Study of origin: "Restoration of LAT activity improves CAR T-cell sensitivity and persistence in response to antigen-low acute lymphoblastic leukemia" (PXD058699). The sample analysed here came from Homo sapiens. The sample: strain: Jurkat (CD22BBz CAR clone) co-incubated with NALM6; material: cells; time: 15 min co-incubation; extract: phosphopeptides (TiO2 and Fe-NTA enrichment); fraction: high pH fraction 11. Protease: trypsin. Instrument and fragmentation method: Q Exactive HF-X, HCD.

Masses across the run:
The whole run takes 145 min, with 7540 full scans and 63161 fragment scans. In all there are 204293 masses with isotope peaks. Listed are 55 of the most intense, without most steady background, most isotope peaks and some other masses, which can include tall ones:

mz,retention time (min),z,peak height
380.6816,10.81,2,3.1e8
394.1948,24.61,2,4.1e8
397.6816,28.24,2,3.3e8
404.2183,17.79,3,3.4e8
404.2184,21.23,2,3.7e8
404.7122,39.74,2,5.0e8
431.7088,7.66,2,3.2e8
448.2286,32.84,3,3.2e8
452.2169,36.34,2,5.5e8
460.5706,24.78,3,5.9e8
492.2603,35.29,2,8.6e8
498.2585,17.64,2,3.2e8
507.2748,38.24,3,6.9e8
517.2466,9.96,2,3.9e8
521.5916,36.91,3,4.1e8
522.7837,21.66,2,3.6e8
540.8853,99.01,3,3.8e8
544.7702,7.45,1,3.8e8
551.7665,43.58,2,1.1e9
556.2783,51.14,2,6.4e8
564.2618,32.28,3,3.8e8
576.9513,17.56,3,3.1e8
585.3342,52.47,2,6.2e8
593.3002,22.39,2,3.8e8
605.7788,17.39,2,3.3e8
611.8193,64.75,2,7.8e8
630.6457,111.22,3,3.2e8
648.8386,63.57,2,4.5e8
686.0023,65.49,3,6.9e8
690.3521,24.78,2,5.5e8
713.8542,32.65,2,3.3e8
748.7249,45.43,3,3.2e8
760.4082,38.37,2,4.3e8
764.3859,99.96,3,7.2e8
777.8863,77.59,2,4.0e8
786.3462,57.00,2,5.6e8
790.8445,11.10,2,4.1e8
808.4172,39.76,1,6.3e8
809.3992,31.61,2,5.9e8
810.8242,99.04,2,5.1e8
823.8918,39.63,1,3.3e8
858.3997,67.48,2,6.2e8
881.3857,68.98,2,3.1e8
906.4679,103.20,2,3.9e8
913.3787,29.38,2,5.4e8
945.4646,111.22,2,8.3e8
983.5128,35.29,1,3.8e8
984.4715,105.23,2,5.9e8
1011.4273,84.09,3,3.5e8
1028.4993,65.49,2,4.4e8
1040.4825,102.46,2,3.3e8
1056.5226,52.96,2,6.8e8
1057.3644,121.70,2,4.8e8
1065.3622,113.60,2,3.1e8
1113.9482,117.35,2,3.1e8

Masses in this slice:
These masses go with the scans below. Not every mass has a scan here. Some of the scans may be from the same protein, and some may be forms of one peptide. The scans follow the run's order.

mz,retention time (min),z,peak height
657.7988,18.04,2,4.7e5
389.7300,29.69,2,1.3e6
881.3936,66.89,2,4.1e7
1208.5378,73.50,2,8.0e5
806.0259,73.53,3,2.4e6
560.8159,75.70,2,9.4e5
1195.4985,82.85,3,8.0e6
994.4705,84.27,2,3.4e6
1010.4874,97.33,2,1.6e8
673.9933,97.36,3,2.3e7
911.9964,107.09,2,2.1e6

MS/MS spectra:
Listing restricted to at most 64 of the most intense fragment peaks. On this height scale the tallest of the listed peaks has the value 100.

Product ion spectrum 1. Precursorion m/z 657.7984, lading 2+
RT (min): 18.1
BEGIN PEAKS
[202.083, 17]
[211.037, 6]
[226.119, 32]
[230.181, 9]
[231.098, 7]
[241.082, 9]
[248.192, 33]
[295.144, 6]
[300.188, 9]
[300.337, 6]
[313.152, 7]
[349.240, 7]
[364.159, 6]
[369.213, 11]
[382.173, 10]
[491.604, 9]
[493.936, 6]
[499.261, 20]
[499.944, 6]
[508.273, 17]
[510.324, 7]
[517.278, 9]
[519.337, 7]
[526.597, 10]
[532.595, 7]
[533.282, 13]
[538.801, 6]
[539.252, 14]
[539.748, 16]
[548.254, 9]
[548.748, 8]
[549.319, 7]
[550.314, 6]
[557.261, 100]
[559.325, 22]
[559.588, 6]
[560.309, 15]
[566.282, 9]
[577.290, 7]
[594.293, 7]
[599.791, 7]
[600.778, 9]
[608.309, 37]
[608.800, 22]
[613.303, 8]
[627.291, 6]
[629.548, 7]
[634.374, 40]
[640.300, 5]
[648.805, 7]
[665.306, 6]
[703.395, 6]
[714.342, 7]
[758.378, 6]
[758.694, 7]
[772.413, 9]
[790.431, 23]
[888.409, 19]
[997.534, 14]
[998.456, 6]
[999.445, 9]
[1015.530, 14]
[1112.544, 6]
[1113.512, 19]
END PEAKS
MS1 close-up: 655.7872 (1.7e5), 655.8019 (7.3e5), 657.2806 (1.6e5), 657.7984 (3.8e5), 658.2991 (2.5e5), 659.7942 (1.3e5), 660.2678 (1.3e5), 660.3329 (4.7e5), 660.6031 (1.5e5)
Peak annotations:
m/z 248.192: y2 +PK(+4)
m/z 349.240: y3 +T
m/z 634.374: y6 +PTS
m/z 888.409: y8 +SS(ph)
m/z 1113.512: y10 +PQ
m/z 557.261: y10++
m/z 600.778: y11++ +S
m/z 202.083: b2 +NS
m/z 230.181: y2-H2O
m/z 703.395: y7-H3PO4
m/z 790.431: y8-H3PO4
m/z 998.456: y9-H2O
m/z 999.445: y9-NH3
m/z 1015.530: y10-H3PO4
m/z 508.273: y10-H3PO4++
m/z 548.254: y10-H2O++
m/z 548.748: y10-NH3++
m/z 226.119: int PQ
m/z 295.144: int SPQ-H2O
m/z 313.152: int SPQ
Call: NSPQSS(ph)PTSTPK(+4) (0.90) or NSPQS(ph)SPTSTPK(+4) (0.05)
From: Influenza virus NS1A-binding protein (IVNS1ABP, Q9Y6Y0)

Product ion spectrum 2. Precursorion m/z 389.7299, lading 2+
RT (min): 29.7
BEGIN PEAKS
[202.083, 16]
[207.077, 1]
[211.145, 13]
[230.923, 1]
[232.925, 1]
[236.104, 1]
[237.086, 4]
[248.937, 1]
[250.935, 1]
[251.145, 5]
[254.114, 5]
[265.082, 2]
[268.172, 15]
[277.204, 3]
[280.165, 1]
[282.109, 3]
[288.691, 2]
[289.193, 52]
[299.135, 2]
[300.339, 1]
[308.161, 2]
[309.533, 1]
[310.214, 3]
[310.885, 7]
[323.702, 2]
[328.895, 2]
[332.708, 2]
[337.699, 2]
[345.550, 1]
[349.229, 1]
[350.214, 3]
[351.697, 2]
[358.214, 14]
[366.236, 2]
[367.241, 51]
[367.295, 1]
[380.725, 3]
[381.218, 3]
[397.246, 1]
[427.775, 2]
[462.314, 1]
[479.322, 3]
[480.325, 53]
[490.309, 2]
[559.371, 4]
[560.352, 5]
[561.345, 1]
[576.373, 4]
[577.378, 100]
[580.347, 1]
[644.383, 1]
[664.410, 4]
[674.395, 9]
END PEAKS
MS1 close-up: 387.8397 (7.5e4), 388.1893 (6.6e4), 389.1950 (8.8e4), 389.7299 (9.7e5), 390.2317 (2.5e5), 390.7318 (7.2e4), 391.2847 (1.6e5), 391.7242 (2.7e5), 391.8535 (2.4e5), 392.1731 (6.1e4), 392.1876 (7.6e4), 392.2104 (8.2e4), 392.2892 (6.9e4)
Peak annotations:
m/z 268.172: y2 +SR(+6)
m/z 367.241: y3 +V
m/z 480.325: y4 +L
m/z 577.378: y5 +P
m/z 289.193: y5++
m/z 664.410: y6 +S
m/z 332.708: y6++
m/z 202.083: b2 +NS
m/z 299.135: b3 +P
m/z 251.145: y2-NH3
m/z 349.229: y3-H2O
m/z 350.214: y3-NH3
m/z 462.314: y4-H2O
m/z 559.371: y5-H2O
m/z 560.352: y5-NH3
m/z 323.702: y6-H2O++
m/z 282.109: b3-NH3
m/z 380.725: p-H2O++
m/z 381.218: p-NH3++
m/z 211.145: int PL
m/z 310.214: int PLV
m/z 397.246: int SPLV
Call: NSPLVSR(+6) (0.99)
From: Malate dehydrogenase, mitochondrial (MDH2, P40926)

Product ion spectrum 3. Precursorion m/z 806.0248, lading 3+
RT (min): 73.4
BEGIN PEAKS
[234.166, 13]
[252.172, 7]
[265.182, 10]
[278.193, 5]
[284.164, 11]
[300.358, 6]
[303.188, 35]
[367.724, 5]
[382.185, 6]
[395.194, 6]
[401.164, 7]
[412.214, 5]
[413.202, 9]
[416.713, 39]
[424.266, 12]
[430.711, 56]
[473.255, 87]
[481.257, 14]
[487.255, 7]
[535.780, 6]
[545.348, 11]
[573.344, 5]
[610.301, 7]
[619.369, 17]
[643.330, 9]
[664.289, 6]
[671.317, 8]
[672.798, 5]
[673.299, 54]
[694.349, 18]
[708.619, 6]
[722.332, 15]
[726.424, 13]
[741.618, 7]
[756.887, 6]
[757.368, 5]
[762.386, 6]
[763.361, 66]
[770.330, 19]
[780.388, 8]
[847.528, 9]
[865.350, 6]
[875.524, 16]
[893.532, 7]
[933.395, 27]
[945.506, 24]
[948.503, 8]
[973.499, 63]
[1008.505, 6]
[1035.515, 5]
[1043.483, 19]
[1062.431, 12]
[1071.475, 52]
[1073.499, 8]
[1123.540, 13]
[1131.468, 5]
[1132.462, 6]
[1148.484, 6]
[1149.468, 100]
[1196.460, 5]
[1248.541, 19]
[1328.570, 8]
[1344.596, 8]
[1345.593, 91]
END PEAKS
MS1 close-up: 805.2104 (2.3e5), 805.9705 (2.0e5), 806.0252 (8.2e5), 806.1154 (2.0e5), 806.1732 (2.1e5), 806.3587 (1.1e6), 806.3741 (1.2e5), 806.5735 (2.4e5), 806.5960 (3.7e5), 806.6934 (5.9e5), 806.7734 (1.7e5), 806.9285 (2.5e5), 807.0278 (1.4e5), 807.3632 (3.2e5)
Peak annotations:
m/z 265.182: y2 +NK(+4)
m/z 481.257: y4 +SE
m/z 610.301: y5 +E
m/z 770.330: y6 +C(cam)
m/z 933.395: y7 +Y
m/z 1062.431: y8 +E
m/z 1149.468: y9 +S
m/z 1248.541: y10 +V
m/z 1345.593: y11 +P
m/z 673.299: y11++
m/z 234.166: b2 +R(+6)A
m/z 401.164: b3 +S(ph)
m/z 1071.475: b9
m/z 1131.468: y9-H2O
m/z 1328.570: y11-NH3
m/z 664.289: y11-H2O++
m/z 303.188: b3-H3PO4
m/z 763.361: b7-H3PO4
m/z 382.185: b7-H3PO4++
m/z 430.711: b8-H3PO4++
m/z 973.499: b9-H3PO4
m/z 487.255: b9-H3PO4++
m/z 535.780: b10-H3PO4++
m/z 1043.483: a9
m/z 284.164: int PVS
m/z 413.202: int PVSE
m/z 671.317: int PPVS(ph)PI
m/z 1132.462: y9-H2O isotope
Call: R(+6)AS(ph)PPVS(ph)PIPVSEYC(cam)ESENK(+4) (0.99)
From: Centrosomal protein kizuna (KIZ, Q2M2Z5)

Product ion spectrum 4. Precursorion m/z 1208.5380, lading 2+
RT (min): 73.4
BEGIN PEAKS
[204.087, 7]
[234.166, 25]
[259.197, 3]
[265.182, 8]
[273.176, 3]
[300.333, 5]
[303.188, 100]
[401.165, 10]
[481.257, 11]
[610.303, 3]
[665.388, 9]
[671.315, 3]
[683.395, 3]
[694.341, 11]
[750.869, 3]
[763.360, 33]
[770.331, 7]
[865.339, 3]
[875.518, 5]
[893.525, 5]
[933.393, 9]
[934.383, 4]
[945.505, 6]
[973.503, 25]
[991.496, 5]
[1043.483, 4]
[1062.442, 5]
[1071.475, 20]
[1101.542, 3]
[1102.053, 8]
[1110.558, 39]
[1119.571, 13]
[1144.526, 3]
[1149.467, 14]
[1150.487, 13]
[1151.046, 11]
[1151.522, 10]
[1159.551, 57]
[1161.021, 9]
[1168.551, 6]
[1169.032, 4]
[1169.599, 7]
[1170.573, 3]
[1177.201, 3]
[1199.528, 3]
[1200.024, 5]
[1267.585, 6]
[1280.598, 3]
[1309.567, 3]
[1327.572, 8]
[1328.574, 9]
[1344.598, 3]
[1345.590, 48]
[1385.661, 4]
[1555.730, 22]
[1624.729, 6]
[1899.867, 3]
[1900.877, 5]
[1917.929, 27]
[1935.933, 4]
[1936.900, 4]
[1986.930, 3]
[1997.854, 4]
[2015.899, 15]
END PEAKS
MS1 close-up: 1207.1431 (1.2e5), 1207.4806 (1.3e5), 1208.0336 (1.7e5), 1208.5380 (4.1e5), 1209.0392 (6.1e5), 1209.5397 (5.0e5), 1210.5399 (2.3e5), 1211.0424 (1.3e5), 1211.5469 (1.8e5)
Same neutral mass as scan 3, at another charge and at about the same time. The peaks in common include that scan's y2, y4, y5, y6, y7, y8, y9 and y11.
Peak annotations:
m/z 265.182: y2 +NK(+4)
m/z 481.257: y4 +SE
m/z 610.303: y5 +E
m/z 770.331: y6 +C(cam)
m/z 933.393: y7 +Y
m/z 1062.442: y8 +E
m/z 1149.467: y9 +S
m/z 1345.590: y11 +PV
m/z 1555.730: y13 +PI
m/z 2015.899: y17
m/z 234.166: b2 +R(+6)A
m/z 401.165: b3 +S(ph)
m/z 694.341: b6 +PPV
m/z 1071.475: b9 +S(ph)PI
m/z 1327.572: y11-H2O
m/z 1328.574: y11-NH3
m/z 1917.929: y17-H3PO4
m/z 303.188: b3-H3PO4
m/z 763.360: b7-H3PO4
m/z 973.503: b9-H3PO4
m/z 1043.483: a9
m/z 1159.551: p-H3PO4++
m/z 1199.528: p-H2O++
m/z 1200.024: p-NH3++
m/z 671.315: int PPVS(ph)PI
Call: R(+6)AS(ph)PPVS(ph)PIPVSEYC(cam)ESENK(+4) (0.99)
From: Centrosomal protein kizuna (KIZ, Q2M2Z5)

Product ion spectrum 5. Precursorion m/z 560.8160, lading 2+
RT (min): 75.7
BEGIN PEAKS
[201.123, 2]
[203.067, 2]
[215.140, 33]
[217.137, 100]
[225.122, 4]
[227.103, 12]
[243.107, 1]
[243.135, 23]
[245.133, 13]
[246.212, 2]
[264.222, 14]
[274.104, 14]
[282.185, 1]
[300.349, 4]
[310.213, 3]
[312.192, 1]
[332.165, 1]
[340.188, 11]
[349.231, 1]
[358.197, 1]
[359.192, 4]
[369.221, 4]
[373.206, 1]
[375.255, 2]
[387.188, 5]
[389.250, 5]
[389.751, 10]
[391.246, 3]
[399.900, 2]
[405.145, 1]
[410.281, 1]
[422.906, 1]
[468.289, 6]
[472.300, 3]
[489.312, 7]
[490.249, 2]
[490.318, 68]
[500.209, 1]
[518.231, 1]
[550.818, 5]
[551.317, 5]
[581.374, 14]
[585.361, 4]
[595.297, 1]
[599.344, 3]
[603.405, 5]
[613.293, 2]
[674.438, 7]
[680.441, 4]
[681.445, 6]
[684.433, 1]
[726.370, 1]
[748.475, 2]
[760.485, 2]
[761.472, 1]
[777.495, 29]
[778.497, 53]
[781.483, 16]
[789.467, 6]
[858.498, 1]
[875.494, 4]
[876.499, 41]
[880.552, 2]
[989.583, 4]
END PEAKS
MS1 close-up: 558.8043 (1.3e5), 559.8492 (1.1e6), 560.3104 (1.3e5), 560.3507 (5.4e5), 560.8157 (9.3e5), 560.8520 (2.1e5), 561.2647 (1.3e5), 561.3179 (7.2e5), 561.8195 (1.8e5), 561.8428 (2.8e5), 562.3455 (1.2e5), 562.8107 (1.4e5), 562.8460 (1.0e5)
Peak annotations:
m/z 264.222: y2 +LK(+4)
m/z 490.318: y4 +PE
m/z 603.405: y5 +I
m/z 674.438: y6 +A
m/z 789.467: y7 +D
m/z 876.499: y8 +S
m/z 989.583: y9 +I
m/z 245.133: b2 +MI
m/z 332.165: b3 +S
m/z 518.231: b5 +DA
m/z 246.212: y2-H2O
m/z 375.255: y3-H2O
m/z 217.137: a2
m/z 201.123: int IS
m/z 203.067: int SD
m/z 215.140: int EL-CO
m/z 225.122: int EL-H2O
m/z 227.103: int PE
m/z 243.135: int EL
m/z 274.104: int SDA
m/z 340.188: int IPE
m/z 387.188: int ISDA
Call: MISDAIPELK(+4) (0.99)
From: Malate dehydrogenase, mitochondrial (MDH2, P40926)

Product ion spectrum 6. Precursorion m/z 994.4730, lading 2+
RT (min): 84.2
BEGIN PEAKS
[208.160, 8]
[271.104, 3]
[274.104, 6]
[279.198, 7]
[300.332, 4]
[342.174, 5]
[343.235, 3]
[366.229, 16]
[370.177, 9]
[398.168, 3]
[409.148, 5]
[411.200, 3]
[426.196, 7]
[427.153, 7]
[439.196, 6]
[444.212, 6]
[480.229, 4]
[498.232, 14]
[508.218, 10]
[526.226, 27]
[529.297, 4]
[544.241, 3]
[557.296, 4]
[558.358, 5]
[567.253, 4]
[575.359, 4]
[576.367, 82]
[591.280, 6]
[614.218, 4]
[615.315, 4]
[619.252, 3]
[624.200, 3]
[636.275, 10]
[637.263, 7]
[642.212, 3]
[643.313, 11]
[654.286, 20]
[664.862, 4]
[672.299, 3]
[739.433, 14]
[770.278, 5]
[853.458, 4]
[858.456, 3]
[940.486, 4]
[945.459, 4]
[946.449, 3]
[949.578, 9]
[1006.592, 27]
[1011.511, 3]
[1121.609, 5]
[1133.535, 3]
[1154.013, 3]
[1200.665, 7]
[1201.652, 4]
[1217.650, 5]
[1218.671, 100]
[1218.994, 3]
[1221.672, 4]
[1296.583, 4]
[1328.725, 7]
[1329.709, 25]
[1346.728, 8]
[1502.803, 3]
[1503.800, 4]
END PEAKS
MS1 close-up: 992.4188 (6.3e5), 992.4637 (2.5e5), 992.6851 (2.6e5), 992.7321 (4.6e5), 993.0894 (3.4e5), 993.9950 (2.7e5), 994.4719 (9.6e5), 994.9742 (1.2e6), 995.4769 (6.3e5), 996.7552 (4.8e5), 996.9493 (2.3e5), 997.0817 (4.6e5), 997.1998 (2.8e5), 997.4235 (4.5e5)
Peak annotations:
m/z 208.160: y2 +GK(+4)
m/z 279.198: y3 +A
m/z 366.229: y4 +S
m/z 576.367: y6 +PL
m/z 739.433: y7 +Y
m/z 949.578: y9 +PL
m/z 1006.592: y10 +G
m/z 1121.609: y11 +D
m/z 1218.671: y12 +P
m/z 1346.728: y13 +Q
m/z 1502.803: y15 +GV
m/z 642.212: b7
m/z 770.278: b8 +Q
m/z 558.358: y6-H2O
m/z 1200.665: y12-H2O
m/z 1201.652: y12-NH3
m/z 1328.725: y13-H2O
m/z 1329.709: y13-NH3
m/z 664.862: y13-H2O++
m/z 858.456: y18-H3PO4++
m/z 544.241: b7-H3PO4
m/z 624.200: b7-H2O
m/z 672.299: b8-H3PO4
m/z 614.218: a7
m/z 398.168: int QPDG
m/z 643.313: int PDGPLY
m/z 1503.800: y15 isotope
Call: SSSGS(ph)GVQPDGPLYPLSAGK(+4) (0.60) or SSS(ph)GSGVQPDGPLYPLSAGK(+4) (0.30) or S(ph)SSGSGVQPDGPLYPLSAGK(+4) (0.05) or SS(ph)SGSGVQPDGPLYPLSAGK(+4) (0.05)
From: Ubiquitin carboxyl-terminal hydrolase 45 (USP45, Q70EL2)

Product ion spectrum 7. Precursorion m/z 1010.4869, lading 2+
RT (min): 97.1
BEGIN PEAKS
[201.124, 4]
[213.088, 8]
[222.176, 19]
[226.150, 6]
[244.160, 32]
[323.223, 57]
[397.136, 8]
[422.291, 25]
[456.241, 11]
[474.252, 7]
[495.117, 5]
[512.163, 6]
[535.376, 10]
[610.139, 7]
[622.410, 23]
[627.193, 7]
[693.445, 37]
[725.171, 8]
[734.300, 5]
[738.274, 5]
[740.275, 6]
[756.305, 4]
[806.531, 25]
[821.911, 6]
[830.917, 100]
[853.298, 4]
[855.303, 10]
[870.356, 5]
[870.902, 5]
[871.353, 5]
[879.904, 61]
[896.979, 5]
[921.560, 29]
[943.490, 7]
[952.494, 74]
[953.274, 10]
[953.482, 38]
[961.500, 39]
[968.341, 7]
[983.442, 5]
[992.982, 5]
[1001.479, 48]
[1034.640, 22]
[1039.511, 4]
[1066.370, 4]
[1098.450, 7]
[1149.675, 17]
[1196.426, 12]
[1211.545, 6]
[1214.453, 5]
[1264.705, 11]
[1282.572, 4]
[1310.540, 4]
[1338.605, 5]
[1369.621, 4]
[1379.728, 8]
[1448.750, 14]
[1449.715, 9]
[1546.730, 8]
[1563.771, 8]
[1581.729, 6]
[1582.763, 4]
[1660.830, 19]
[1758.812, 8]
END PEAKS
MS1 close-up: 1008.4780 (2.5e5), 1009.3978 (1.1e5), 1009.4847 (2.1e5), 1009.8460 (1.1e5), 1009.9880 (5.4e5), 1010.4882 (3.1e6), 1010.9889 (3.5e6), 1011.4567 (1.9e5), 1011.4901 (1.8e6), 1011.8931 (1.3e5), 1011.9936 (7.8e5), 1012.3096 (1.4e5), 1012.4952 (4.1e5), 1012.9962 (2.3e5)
Peak annotations:
m/z 222.176: y2 +AK(+4)
m/z 323.223: y3 +T
m/z 422.291: y4 +V
m/z 535.376: y5 +L
m/z 622.410: y6 +S
m/z 693.445: y7 +A
m/z 806.531: y8 +I
m/z 921.560: y9 +D
m/z 1034.640: y10 +L
m/z 1149.675: y11 +D
m/z 1264.705: y12 +D
m/z 1379.728: y13 +D
m/z 1546.730: y14 +S(ph)
m/z 1758.812: y16 +PD
m/z 879.904: y16++
m/z 474.252: b4
m/z 1214.453: b10
m/z 1448.750: y14-H3PO4
m/z 1563.771: y15-H3PO4
m/z 1660.830: y16-H3PO4
m/z 830.917: y16-H3PO4++
m/z 870.902: y16-H2O++
m/z 896.979: y17-H3PO4++
m/z 244.160: b2-H2O
m/z 456.241: b4-H2O
m/z 738.274: b6-H2O
m/z 853.298: b7-H2O
m/z 1196.426: b10-H2O
m/z 734.300: b13-H2O++
m/z 961.500: p-H3PO4++
m/z 1001.479: p-H2O++
m/z 201.124: int SL
m/z 213.088: int PD
m/z 495.117: int PDS(ph)D
m/z 610.139: int PDS(ph)DD
m/z 725.171: int PDS(ph)DDD
Call: EK(+4)PDS(ph)DDDLDIASLVTAK(+4) (0.99)
From: Leucine zipper protein 1 (LUZP1, Q86V48)

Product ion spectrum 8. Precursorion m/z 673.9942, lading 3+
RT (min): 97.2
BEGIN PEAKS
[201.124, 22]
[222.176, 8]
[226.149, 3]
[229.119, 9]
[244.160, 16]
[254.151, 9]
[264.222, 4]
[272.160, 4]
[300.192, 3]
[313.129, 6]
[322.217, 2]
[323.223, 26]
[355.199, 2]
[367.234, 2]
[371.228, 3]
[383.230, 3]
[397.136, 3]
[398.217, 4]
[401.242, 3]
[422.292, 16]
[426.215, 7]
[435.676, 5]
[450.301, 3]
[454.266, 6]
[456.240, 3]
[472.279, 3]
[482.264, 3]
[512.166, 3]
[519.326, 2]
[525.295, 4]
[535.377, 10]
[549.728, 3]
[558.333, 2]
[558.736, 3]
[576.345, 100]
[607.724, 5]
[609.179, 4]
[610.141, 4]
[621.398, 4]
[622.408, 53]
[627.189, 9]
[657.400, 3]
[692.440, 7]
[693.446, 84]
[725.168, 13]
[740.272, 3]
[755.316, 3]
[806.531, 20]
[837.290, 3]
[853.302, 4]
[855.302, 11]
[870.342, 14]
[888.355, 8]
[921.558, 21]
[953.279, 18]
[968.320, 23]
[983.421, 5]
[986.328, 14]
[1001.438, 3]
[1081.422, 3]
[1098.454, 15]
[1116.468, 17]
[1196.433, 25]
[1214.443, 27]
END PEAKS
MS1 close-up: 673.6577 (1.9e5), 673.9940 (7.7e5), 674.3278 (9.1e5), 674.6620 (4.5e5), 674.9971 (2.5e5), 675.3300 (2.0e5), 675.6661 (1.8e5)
Same neutral mass as scan 7, in a different charge state and at about the same time. Shared peaks include scan 7's y2, y3, y4, y5, y6, y7, y8 and y9.
Peak annotations:
m/z 222.176: y2 +AK(+4)
m/z 323.223: y3 +T
m/z 422.292: y4 +V
m/z 535.377: y5 +L
m/z 622.408: y6 +S
m/z 693.446: y7 +A
m/z 806.531: y8 +I
m/z 921.558: y9 +D
m/z 986.328: b8
m/z 1214.443: b10 +LD
m/z 607.724: b10++
m/z 244.160: b2-H2O
m/z 456.240: b4-H2O
m/z 888.355: b8-H3PO4
m/z 968.320: b8-H2O
m/z 1001.438: b9-H3PO4
m/z 1116.468: b10-H3PO4
m/z 1196.433: b10-H2O
m/z 558.736: b10-H3PO4++
m/z 201.124: int SL
m/z 229.119: int DL
m/z 254.151: int IAS-H2O
m/z 272.160: int IAS
m/z 300.192: int SLV
m/z 371.228: int ASLV
m/z 401.242: int SLVT
m/z 610.141: int PDS(ph)DD
m/z 725.168: int PDS(ph)DDD
Call: EK(+4)PDS(ph)DDDLDIASLVTAK(+4) (0.99)
From: Leucine zipper protein 1 (LUZP1, Q86V48)

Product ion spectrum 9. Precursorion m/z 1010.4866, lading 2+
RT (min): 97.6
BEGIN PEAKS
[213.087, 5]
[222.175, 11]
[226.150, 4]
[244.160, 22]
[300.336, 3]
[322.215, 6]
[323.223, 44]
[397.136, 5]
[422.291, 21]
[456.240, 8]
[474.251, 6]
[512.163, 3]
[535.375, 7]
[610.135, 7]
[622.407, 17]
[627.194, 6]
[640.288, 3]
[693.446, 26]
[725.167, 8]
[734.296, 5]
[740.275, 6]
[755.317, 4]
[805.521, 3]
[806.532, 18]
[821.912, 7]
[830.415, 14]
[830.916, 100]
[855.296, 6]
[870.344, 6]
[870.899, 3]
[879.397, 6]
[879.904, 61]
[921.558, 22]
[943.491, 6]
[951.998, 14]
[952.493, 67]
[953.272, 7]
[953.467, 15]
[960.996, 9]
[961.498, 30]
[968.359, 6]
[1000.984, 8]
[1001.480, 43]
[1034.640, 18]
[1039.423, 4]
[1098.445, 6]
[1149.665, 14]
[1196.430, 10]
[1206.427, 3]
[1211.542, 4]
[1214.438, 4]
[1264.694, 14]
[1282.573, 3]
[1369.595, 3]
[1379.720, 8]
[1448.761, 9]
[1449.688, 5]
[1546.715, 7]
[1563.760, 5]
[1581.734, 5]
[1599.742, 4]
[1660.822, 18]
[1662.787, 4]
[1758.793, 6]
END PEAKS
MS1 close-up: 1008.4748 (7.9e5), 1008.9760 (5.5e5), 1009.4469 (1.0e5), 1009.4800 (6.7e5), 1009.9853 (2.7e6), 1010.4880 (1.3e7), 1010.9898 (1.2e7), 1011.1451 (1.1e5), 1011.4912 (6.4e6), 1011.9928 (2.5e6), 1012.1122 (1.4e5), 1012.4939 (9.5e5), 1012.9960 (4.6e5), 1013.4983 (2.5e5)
Same precursor as scan 7 and at about the same time. The peaks in common include that scan's y9, y10, y11, y12, y13, y14, y16 and y16++.
Peak annotations:
m/z 222.175: y2 +AK(+4)
m/z 323.223: y3 +T
m/z 422.291: y4 +V
m/z 535.375: y5 +L
m/z 622.407: y6 +S
m/z 693.446: y7 +A
m/z 806.532: y8 +I
m/z 921.558: y9 +D
m/z 1034.640: y10 +L
m/z 1149.665: y11 +D
m/z 1264.694: y12 +D
m/z 1379.720: y13 +D
m/z 1546.715: y14 +S(ph)
m/z 1758.793: y16 +PD
m/z 879.904: y16++
m/z 474.251: b4
m/z 1214.438: b10
m/z 1563.760: y15-H3PO4
m/z 1660.822: y16-H3PO4
m/z 830.916: y16-H3PO4++
m/z 870.899: y16-H2O++
m/z 244.160: b2-H2O
m/z 456.240: b4-H2O
m/z 1196.430: b10-H2O
m/z 734.296: b13-H2O++
m/z 961.498: p-H3PO4++
m/z 1001.480: p-H2O++
m/z 213.087: int PD
m/z 610.135: int PDS(ph)DD
m/z 725.167: int PDS(ph)DDD
Call: EK(+4)PDS(ph)DDDLDIASLVTAK(+4) (0.99)
From: Leucine zipper protein 1 (LUZP1, Q86V48)

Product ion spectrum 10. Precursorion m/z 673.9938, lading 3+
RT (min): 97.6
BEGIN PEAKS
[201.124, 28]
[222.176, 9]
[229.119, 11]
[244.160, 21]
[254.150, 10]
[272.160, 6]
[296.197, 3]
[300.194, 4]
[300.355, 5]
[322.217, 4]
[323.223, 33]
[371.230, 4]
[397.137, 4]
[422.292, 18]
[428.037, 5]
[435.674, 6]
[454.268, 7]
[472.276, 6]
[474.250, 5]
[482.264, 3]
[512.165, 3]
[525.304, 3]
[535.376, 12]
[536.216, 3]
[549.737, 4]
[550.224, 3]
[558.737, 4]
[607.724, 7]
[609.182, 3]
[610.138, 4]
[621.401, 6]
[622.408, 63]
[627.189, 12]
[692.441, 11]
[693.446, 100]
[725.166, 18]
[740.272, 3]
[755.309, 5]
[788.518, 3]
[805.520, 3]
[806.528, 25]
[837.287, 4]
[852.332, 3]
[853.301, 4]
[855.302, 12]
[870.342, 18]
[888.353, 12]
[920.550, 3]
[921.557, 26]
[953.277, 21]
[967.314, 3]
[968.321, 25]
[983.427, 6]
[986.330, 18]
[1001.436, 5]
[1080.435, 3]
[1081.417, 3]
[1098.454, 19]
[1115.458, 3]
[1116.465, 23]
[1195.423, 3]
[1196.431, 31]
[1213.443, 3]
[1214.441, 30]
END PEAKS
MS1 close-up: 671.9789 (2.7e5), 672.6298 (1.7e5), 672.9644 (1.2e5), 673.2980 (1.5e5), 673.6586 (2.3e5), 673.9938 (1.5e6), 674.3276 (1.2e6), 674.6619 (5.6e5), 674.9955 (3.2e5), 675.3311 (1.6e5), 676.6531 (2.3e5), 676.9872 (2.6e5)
Same neutral mass as scan 7, in a different charge state and at about the same time. Shared peaks include that scan's y2, y3, y4, y5, y6, y7, y8 and y9.
Peak annotations:
m/z 222.176: y2 +AK(+4)
m/z 323.223: y3 +T
m/z 422.292: y4 +V
m/z 535.376: y5 +L
m/z 622.408: y6 +S
m/z 693.446: y7 +A
m/z 806.528: y8 +I
m/z 921.557: y9 +D
m/z 474.250: b4
m/z 986.330: b8
m/z 1214.441: b10 +LD
m/z 607.724: b10++
m/z 788.518: y8-H2O
m/z 244.160: b2-H2O
m/z 229.119: b4-NH3++
m/z 853.301: b7-H2O
m/z 888.353: b8-H3PO4
m/z 968.321: b8-H2O
m/z 1001.436: b9-H3PO4
m/z 1116.465: b10-H3PO4
m/z 1196.431: b10-H2O
m/z 558.737: b10-H3PO4++
m/z 201.124: int SL
m/z 254.150: int IAS-H2O
m/z 272.160: int IAS
m/z 300.194: int SLV
m/z 371.230: int ASLV
m/z 610.138: int PDS(ph)DD
m/z 725.166: int PDS(ph)DDD
Call: EK(+4)PDS(ph)DDDLDIASLVTAK(+4) (0.99)
From: Leucine zipper protein 1 (LUZP1, Q86V48)

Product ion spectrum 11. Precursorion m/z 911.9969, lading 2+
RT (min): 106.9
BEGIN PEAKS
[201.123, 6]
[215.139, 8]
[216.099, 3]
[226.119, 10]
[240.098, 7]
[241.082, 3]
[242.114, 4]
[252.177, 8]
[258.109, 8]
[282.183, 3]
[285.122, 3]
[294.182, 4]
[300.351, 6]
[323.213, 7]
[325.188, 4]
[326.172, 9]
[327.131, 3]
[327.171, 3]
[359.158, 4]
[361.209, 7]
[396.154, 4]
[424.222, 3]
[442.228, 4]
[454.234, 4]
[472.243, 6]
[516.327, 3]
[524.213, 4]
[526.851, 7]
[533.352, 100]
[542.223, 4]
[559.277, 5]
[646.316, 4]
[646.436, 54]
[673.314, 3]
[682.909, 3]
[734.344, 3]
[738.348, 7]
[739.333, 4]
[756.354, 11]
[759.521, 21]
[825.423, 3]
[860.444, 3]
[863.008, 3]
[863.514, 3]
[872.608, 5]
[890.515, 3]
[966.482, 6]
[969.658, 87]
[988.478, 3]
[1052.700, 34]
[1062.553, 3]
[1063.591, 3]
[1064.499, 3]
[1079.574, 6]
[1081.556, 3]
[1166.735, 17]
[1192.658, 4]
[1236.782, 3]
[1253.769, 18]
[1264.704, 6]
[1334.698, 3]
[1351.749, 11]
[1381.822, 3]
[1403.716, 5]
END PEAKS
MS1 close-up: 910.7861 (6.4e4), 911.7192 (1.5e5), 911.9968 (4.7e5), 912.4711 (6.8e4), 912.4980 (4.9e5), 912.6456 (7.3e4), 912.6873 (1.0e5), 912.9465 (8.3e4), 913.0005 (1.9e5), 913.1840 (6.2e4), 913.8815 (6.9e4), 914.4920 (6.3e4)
Peak annotations:
m/z 252.177: y2 +AR(+6)
m/z 323.213: y3 +A
m/z 533.352: y5 +PL
m/z 646.436: y6 +L
m/z 759.521: y7 +L
m/z 872.608: y8 +L
m/z 969.658: y9 +P
m/z 1264.704: y11 +NT(ph)
m/z 1351.749: y12 +S
m/z 215.139: b2 +LT
m/z 472.243: b4 +EQ
m/z 559.277: b5 +S
m/z 673.314: b6 +N
m/z 516.327: y5-NH3
m/z 1052.700: y10-H3PO4
m/z 526.851: y10-H3PO4++
m/z 1166.735: y11-H3PO4
m/z 1253.769: y12-H3PO4
m/z 1381.822: y13-H3PO4
m/z 326.172: b3-H2O
m/z 454.234: b4-H2O
m/z 756.354: b7-H3PO4
m/z 966.482: b9-H3PO4
m/z 1079.574: b10-H3PO4
m/z 1192.658: b11-H3PO4
m/z 863.008: p-H3PO4++
m/z 216.099: int QS
m/z 240.098: int EQ-H2O
m/z 258.109: int EQ
m/z 282.183: int PLA
m/z 359.158: int TEQ
m/z 863.514: p-H3PO4++ isotope
Call: LTEQSNT(ph)PLLLPLAAR(+6) (0.99)
From: Isoform ZAKbeta of Mitogen-activated protein kinase kinase kinase 20 (MAP3K20, Q9NYL2-2)

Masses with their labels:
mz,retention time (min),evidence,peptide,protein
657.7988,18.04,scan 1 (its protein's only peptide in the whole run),NSPQSS(ph)PTSTPK(+4) (site uncertain),IVNS1ABP (rests on one peptide)
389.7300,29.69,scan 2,NSPLVSR(+6),MDH2
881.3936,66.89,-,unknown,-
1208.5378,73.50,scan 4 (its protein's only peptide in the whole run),R(+6)AS(ph)PPVS(ph)PIPVSEYC(cam)ESENK(+4),KIZ (rests on one peptide)
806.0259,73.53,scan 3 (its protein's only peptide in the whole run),R(+6)AS(ph)PPVS(ph)PIPVSEYC(cam)ESENK(+4),KIZ (rests on one peptide)
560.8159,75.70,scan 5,MISDAIPELK(+4),MDH2
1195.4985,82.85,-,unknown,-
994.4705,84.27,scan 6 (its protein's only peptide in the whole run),SSSGS(ph)GVQPDGPLYPLSAGK(+4) (site uncertain),USP45 (rests on one peptide)
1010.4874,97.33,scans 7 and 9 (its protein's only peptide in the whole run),EK(+4)PDS(ph)DDDLDIASLVTAK(+4),LUZP1 (rests on one peptide)
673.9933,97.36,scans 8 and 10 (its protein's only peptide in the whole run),EK(+4)PDS(ph)DDDLDIASLVTAK(+4),LUZP1 (rests on one peptide)
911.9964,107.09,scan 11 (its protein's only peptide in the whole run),LTEQSNT(ph)PLLLPLAAR(+6),MAP3K20 (rests on one peptide)

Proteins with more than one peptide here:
- Scans 2 and 5: 2 peptides of Malate dehydrogenase, mitochondrial (MDH2, P40926). These scans cover residues 46-52 and 315-324 of its 338 residues.